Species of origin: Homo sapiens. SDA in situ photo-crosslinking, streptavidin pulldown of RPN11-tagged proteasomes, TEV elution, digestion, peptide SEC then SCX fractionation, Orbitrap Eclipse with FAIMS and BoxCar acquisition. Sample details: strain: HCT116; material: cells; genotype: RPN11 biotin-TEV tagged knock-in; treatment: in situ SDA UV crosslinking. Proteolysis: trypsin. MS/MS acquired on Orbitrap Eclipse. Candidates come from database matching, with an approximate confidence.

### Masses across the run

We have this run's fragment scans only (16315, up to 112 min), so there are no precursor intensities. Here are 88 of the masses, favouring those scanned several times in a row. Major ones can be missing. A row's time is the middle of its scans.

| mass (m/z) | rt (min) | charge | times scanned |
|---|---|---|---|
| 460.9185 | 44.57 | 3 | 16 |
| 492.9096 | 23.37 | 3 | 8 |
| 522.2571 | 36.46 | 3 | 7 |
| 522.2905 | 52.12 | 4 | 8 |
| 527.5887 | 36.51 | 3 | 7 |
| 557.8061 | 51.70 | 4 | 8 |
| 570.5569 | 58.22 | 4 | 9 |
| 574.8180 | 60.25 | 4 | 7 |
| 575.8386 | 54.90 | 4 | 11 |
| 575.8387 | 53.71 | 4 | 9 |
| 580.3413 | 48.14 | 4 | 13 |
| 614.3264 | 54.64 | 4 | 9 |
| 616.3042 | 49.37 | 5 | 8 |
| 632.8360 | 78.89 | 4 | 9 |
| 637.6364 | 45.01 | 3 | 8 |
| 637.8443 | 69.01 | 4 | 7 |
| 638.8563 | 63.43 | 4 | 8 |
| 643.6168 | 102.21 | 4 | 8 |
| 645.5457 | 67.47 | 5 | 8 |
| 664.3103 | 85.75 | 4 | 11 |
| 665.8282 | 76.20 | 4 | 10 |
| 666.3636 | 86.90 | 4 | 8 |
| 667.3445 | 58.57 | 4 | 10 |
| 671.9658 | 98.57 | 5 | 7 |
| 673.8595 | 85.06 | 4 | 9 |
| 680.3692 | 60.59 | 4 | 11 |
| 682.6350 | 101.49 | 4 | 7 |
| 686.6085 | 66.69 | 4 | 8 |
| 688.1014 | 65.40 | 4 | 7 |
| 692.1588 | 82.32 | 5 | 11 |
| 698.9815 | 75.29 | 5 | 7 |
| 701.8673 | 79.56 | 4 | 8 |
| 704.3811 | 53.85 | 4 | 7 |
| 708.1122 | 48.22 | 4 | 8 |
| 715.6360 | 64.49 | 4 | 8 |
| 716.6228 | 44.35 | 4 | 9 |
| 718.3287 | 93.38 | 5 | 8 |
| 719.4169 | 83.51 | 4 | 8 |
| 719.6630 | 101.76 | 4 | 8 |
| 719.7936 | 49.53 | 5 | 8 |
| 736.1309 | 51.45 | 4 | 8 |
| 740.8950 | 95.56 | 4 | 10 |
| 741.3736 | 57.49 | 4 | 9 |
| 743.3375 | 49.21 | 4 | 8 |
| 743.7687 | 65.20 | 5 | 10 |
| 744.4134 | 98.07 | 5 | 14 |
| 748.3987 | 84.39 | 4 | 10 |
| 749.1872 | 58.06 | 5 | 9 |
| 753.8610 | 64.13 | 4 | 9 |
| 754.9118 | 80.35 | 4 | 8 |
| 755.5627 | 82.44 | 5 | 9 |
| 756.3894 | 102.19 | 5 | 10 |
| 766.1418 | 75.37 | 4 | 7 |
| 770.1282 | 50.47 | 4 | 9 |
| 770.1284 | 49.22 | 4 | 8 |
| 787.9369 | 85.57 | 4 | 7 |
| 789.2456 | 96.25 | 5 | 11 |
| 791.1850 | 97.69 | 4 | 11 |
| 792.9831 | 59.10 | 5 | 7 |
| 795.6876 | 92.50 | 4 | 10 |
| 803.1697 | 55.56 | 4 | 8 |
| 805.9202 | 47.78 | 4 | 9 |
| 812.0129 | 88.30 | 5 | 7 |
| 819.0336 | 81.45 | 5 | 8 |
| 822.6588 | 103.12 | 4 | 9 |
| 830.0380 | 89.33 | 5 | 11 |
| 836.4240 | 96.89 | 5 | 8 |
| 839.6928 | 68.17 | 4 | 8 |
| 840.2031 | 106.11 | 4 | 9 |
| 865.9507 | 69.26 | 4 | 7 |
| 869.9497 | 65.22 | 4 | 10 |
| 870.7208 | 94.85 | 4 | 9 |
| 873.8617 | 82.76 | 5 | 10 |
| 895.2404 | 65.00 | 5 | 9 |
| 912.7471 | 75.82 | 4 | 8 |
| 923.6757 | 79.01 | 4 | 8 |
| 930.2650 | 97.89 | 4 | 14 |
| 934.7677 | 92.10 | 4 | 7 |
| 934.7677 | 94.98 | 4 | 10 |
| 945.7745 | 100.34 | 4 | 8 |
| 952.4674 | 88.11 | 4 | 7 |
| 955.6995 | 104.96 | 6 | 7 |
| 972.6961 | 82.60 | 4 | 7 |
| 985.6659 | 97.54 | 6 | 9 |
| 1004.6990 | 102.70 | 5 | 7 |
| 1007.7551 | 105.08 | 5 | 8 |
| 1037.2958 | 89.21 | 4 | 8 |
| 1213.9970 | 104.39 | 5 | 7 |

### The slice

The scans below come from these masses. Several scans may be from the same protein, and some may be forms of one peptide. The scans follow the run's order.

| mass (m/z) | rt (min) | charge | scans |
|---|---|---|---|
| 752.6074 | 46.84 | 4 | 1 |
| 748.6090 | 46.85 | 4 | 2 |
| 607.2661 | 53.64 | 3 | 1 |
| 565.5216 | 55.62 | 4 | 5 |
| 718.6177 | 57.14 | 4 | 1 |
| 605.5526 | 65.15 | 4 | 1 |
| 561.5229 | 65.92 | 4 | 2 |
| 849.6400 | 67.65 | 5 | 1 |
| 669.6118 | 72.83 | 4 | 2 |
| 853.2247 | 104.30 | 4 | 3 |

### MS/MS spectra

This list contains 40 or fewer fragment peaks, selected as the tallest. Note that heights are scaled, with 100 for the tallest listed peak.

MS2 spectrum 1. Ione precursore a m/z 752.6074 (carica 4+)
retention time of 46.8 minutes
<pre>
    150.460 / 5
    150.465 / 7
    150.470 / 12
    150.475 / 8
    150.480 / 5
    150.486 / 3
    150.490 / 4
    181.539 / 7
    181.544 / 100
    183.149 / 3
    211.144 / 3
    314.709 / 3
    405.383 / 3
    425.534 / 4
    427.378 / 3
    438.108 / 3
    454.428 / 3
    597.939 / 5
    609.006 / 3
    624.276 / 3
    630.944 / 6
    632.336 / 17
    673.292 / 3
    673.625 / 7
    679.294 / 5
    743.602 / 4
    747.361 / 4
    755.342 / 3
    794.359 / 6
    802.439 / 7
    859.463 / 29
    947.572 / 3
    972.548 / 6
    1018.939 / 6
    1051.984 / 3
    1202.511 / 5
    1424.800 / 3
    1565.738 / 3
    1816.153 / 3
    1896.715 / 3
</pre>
Best candidate: PLVYNM(+15.99)SHEDPGNVSYSEIGGLSEQIR
Reliability: 55%
Other possibilities: another sequence or form (prob. 45%)
Source protein: 26S proteasome regulatory subunit 10B (PSMC6, P62333), if the peptide is right
Fragment assignments: [(183.15, "a2"), (211.14, "b2"), (632.34, "y5"), (802.44, "y7"), (859.46, "y8"), (972.55, "y9"), (1202.51, "b10")]

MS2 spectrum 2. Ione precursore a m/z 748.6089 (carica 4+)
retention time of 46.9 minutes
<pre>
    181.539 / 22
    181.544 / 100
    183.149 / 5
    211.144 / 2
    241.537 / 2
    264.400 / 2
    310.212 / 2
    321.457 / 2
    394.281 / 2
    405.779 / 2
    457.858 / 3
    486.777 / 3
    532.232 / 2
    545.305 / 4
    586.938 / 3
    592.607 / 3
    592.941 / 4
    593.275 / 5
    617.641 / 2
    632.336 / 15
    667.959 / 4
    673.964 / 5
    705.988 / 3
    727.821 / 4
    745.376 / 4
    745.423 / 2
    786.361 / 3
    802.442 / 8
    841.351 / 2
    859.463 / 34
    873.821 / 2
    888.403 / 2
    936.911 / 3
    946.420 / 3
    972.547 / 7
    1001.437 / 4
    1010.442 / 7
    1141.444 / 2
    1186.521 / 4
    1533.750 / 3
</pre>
Best candidate: PLVYNMSHEDPGNVSYSEIGGLSEQIR
Reliability: 90%
Source protein: 26S proteasome regulatory subunit 10B (PSMC6, P62333)
Fragment assignments: [(183.15, "a2"), (211.14, "b2"), (310.21, "b3"), (486.78, "y9++"), (545.31, "y4"), (632.34, "y5"), (727.82, "b13++"), (745.42, "y6"), (802.44, "y7"), (859.46, "y8"), (936.91, "b17-H2O++"), (972.55, "y9"), (1001.44, "b18-H2O++"), (1010.44, "b18++"), (1186.52, "b10")]

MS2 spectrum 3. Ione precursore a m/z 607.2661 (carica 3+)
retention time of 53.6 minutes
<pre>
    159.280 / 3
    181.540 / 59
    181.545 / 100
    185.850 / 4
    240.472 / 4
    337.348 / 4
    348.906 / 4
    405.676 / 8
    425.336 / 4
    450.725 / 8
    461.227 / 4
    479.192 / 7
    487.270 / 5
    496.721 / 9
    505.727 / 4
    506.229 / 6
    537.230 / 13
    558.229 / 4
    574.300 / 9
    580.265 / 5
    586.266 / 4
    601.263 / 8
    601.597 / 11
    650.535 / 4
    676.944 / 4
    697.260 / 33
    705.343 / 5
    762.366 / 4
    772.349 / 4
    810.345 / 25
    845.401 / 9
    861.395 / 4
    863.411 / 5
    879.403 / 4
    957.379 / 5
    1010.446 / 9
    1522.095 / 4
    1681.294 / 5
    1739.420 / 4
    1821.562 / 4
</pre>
Best candidate: GESPNSFHGPSSSESTGR
Reliability: 60%
Other possibilities: another sequence or form (prob. 40%)
Source protein: Melanoma-associated antigen B17 (MAGEB17, A8MXT2), if the peptide is right
Fragment assignments: [(405.68, "y8++"), (496.72, "b10-H2O++"), (505.73, "b10++"), (601.26, "precursor-H2O+++"), (601.60, "precursor-NH3+++"), (810.35, "y8"), (1010.45, "b10")]

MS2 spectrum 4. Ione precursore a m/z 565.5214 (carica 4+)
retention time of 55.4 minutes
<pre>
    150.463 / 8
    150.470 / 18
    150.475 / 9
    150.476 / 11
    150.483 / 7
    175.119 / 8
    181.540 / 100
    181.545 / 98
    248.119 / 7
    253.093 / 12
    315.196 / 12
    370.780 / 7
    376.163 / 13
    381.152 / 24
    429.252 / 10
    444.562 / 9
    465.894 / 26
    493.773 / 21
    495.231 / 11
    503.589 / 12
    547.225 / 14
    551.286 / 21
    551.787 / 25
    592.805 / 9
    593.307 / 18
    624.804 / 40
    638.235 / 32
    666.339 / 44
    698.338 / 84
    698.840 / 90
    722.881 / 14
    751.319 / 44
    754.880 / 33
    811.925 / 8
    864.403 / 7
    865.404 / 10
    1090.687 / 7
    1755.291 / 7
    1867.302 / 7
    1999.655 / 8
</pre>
Best candidate: DHQPC(+57.02)IIFM(+15.99)DEIDAIGGRR
Reliability: 99%
Source protein: 26S proteasome regulatory subunit 10B (PSMC6, P62333)
Fragment assignments: [(175.12, "y1"), (253.09, "b2"), (315.20, "y6++"), (376.16, "b6++"), (381.15, "b3"), (429.25, "y8++"), (465.89, "y12+++"), (493.77, "y9++"), (503.59, "y13+++"), (551.29, "y10++"), (551.79, "y10++ iso1"), (592.81, "y11-CH4SO++"), (624.80, "y11++"), (638.24, "b5"), (666.34, "y12-CH4SO++"), (698.34, "y12++"), (698.84, "y12++ iso1"), (722.88, "y13-CH4SO++"), (751.32, "b6"), (754.88, "y13++"), (864.40, "b7")]

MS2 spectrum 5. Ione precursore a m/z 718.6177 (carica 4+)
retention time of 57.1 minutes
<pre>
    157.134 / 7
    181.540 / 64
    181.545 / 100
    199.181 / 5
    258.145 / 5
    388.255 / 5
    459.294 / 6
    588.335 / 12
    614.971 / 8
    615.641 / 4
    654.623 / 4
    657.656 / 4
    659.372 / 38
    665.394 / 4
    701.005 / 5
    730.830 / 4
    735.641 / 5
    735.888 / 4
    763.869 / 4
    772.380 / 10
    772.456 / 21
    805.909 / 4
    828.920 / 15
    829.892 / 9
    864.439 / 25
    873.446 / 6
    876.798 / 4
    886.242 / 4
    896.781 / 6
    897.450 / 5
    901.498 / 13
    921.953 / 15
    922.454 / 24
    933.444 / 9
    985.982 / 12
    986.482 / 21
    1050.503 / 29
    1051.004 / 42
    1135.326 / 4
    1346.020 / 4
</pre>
Best candidate: LAYGAGREDVRPEEIADQELAEALQK
Reliability: 90%
Source protein: Protein DDI1 homolog 2 (DDI2, Q5TDH0)
Fragment assignments: [(157.13, "a2"), (258.15, "y2-NH3"), (388.26, "y3"), (459.29, "y4"), (588.34, "y5"), (614.97, "b17+++"), (657.66, "b18+++"), (659.37, "y6"), (763.87, "b14-NH3++"), (772.38, "b14++"), (772.46, "y7"), (828.92, "b15++"), (864.44, "b16++"), (901.50, "y8"), (921.95, "b17++"), (922.45, "b17++ iso1"), (933.44, "b9"), (985.98, "b18++"), (986.48, "b18++ iso1"), (1050.50, "b19++"), (1051.00, "b19++ iso1")]

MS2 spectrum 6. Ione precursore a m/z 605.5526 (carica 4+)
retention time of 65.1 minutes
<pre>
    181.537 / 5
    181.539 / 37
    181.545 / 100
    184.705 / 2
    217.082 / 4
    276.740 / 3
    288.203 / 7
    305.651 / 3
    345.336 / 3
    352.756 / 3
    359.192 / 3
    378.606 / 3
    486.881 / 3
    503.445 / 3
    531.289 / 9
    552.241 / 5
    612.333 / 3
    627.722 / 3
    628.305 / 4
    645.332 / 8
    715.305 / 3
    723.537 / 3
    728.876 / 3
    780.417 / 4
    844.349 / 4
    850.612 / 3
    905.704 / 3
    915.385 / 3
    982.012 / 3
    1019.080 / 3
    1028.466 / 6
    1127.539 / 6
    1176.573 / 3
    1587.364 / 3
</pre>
Best candidate: HGEIDYEAIVKLSDGFNGADLR
Reliability: 90%
Source protein: 26S proteasome regulatory subunit 10B (PSMC6, P62333)
Fragment assignments: [(288.20, "y2"), (531.29, "y5"), (552.24, "b5"), (628.31, "y6-NH3"), (645.33, "y6"), (715.31, "b6"), (844.35, "b7"), (915.39, "b8"), (1028.47, "b9"), (1127.54, "b10")]

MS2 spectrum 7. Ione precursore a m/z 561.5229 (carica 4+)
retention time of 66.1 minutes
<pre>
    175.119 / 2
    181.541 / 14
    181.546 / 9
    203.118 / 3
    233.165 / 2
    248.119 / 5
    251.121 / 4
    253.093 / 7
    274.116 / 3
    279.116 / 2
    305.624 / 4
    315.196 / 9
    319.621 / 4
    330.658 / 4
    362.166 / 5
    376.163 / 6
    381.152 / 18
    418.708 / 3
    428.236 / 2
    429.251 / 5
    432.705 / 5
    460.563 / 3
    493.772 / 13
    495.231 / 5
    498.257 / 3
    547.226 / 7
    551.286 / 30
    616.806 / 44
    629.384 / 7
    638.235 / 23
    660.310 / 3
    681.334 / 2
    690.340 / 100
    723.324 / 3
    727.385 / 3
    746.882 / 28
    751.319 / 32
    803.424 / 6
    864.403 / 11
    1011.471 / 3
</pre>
Relative to scan 4, this peptide measures about 15.99 Da lighter. The peaks in common include scan 4's b6, b6++, b7, y1, y6++, y8++, y9++ and y10++. Moved by the same mass, divided by the ion's charge: scan 4's y11++ to 616.81, y12++ to 690.34, y12+++ to 460.56, y13++ to 746.88, y13+++ to 498.26.
Best candidate: DHQPC(+57.02)IIFMDEIDAIGGRR
Reliability: 99%
Source protein: 26S proteasome regulatory subunit 10B (PSMC6, P62333)
Fragment assignments: [(175.12, "y1"), (251.12, "internal FM-CO"), (253.09, "b2"), (279.12, "internal FM"), (315.20, "y6++"), (319.62, "b5++"), (376.16, "b6++"), (381.15, "b3"), (428.24, "y4-NH3"), (429.25, "y8++"), (432.71, "b7++"), (460.56, "y12+++"), (493.77, "y9++"), (498.26, "y13+++"), (551.29, "y10++"), (616.81, "y11++"), (629.38, "y6"), (638.24, "b5"), (681.33, "y12-H2O++"), (690.34, "y12++"), (723.32, "a6"), (727.39, "y7-NH3"), (746.88, "y13++"), (751.32, "b6"), (803.42, "y14++"), (864.40, "b7"), (1011.47, "b8")]

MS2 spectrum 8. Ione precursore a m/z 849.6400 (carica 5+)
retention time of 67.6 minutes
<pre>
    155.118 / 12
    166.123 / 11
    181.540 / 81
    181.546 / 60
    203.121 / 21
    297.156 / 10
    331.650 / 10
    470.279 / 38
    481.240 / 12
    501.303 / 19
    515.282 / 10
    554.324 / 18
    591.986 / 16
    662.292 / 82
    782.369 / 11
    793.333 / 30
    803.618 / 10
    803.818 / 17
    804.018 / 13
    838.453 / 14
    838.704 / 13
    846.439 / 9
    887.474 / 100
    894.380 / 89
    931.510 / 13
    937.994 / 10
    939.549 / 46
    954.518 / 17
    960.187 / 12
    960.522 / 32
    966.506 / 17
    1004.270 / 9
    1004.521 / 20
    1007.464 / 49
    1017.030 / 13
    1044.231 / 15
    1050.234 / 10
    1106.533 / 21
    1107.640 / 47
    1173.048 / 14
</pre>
Best candidate: unknown

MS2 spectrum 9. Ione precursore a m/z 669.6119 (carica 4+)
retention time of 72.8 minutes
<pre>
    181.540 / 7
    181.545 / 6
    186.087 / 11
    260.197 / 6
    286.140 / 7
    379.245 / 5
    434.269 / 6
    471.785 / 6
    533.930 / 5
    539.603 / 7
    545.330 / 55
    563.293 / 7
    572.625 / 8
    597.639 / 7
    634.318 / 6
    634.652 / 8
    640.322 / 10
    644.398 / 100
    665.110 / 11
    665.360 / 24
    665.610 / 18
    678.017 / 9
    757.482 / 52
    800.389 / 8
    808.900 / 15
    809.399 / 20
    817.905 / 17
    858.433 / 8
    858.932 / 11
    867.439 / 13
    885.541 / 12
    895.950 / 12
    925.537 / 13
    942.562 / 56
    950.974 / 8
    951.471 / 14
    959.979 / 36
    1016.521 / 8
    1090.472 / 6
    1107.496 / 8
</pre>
Best candidate: QYEKSENDLKALQSVGQIVGEVLK
Reliability: 90%
Source protein: 26S proteasome regulatory subunit 10B (PSMC6, P62333)
Fragment assignments: [(186.09, "internal GQ"), (260.20, "y2"), (286.14, "internal VGE"), (379.25, "y7++"), (434.27, "y8-H2O++"), (471.79, "y9++"), (545.33, "y5"), (597.64, "b16+++"), (640.32, "b17+++"), (644.40, "y6"), (665.11, "precursor-H2O++++"), (665.36, "precursor-NH3++++"), (665.61, "precursor-NH3++++ iso1"), (678.02, "b18+++"), (757.48, "y7"), (808.90, "b14-H2O++"), (809.40, "b14-NH3++"), (817.91, "b14++"), (858.43, "b15-H2O++"), (858.93, "b15-NH3++"), (867.44, "b15++"), (885.54, "y8"), (895.95, "b16++"), (925.54, "y9-NH3"), (942.56, "y9"), (950.97, "b17-H2O++"), (951.47, "b17-NH3++"), (959.98, "b17++"), (1016.52, "b18++"), (1090.47, "b9-NH3"), (1107.50, "b9")]

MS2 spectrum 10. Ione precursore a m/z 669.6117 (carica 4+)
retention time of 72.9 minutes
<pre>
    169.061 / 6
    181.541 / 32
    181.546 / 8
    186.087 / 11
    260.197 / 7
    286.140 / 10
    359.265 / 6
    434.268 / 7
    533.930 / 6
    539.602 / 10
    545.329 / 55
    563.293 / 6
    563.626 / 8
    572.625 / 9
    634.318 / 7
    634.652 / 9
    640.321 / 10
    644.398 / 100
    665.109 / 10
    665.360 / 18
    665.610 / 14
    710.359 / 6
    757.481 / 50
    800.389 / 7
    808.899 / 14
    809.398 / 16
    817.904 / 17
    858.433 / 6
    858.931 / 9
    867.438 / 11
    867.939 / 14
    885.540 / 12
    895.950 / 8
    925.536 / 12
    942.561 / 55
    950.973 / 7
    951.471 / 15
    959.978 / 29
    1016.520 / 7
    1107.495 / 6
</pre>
Same precursor as scan 9 and at about the same time. Recurring here: that scan's b17+++, b18++, y2, y5, y6, y7, y8 and y9.
Best candidate: QYEKSENDLKALQSVGQIVGEVLK
Reliability: 90%
Source protein: 26S proteasome regulatory subunit 10B (PSMC6, P62333)
Fragment assignments: [(186.09, "internal GQ"), (260.20, "y2"), (286.14, "internal VGE"), (359.27, "y3"), (434.27, "y8-H2O++"), (545.33, "y5"), (640.32, "b17+++"), (644.40, "y6"), (665.11, "precursor-H2O++++"), (665.36, "precursor-NH3++++"), (665.61, "precursor-NH3++++ iso1"), (710.36, "b12++"), (757.48, "y7"), (808.90, "b14-H2O++"), (809.40, "b14-NH3++"), (817.90, "b14++"), (858.43, "b15-H2O++"), (858.93, "b15-NH3++"), (867.44, "b15++"), (867.94, "b15++ iso1"), (885.54, "y8"), (895.95, "b16++"), (925.54, "y9-NH3"), (942.56, "y9"), (950.97, "b17-H2O++"), (951.47, "b17-NH3++"), (959.98, "b17++"), (1016.52, "b18++"), (1107.50, "b9")]

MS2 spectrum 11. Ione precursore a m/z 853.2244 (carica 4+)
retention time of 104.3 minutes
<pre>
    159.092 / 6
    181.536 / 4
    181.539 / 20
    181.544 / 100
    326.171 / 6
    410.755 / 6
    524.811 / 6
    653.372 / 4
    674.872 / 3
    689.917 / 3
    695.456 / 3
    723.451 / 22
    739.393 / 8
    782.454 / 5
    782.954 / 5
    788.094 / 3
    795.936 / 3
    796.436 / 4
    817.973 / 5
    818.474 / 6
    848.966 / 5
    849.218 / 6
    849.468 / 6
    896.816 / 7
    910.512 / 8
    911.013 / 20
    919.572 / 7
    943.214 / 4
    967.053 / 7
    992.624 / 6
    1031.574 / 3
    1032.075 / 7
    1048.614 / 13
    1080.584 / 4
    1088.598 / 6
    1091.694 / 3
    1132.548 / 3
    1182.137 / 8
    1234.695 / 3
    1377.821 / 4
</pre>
Best candidate: LGRLPSVPVEWNEINAAWGQTVLLLHALANK
Reliability: 99%
Source protein: Beclin-1 (BECN1, Q14457)
Fragment assignments: [(159.09, "imm(W)"), (326.17, "internal PVE"), (410.76, "b8++"), (524.81, "b10++"), (653.37, "y6"), (674.87, "b12++"), (695.46, "a7"), (723.45, "b7"), (739.39, "b13++"), (782.45, "y14++"), (782.95, "y14++ iso1"), (788.09, "y21+++"), (795.94, "b14++"), (796.44, "b14++ iso1"), (817.97, "y15++"), (818.47, "y15++ iso1"), (848.97, "precursor-NH3++++"), (849.22, "precursor-NH3++++ iso1"), (849.47, "precursor-NH3++++ iso2"), (910.51, "y17++"), (919.57, "b9"), (967.05, "y18++"), (992.62, "y9"), (1031.57, "y19++"), (1032.08, "y19++ iso1"), (1048.61, "b10"), (1080.58, "y29+++"), (1088.60, "y20++"), (1091.69, "y10"), (1234.70, "b11"), (1377.82, "y13")]

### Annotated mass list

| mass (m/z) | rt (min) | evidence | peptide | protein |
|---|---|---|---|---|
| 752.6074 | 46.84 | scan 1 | PLVYNM(+15.99)SHEDPGNVSYSEIGGLSEQIR (uncertain) | PSMC6, if the peptide is right |
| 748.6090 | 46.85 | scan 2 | PLVYNMSHEDPGNVSYSEIGGLSEQIR | PSMC6 |
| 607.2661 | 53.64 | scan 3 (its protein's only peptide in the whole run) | GESPNSFHGPSSSESTGR (uncertain) | MAGEB17, if the peptide is right (rests on one peptide) |
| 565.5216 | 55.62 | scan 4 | DHQPC(+57.02)IIFM(+15.99)DEIDAIGGRR | PSMC6 |
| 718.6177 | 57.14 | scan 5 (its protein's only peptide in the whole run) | LAYGAGREDVRPEEIADQELAEALQK | DDI2 (rests on one peptide) |
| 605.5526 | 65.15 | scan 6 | HGEIDYEAIVKLSDGFNGADLR | PSMC6 |
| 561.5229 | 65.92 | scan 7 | DHQPC(+57.02)IIFMDEIDAIGGRR | PSMC6 |
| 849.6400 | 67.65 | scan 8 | unknown | - |
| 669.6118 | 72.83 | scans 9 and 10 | QYEKSENDLKALQSVGQIVGEVLK | PSMC6 |
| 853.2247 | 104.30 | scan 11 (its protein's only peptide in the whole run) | LGRLPSVPVEWNEINAAWGQTVLLLHALANK | BECN1 (rests on one peptide) |

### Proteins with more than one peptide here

- Scans 2, 4, 6, 7, 9 and 10: 4 peptides of 26S proteasome regulatory subunit 10B (PSMC6, P62333). These scans cover residues 39-62, 117-143, 224-242 and 323-344 of its 389 residues. Scan 1 may belong here too.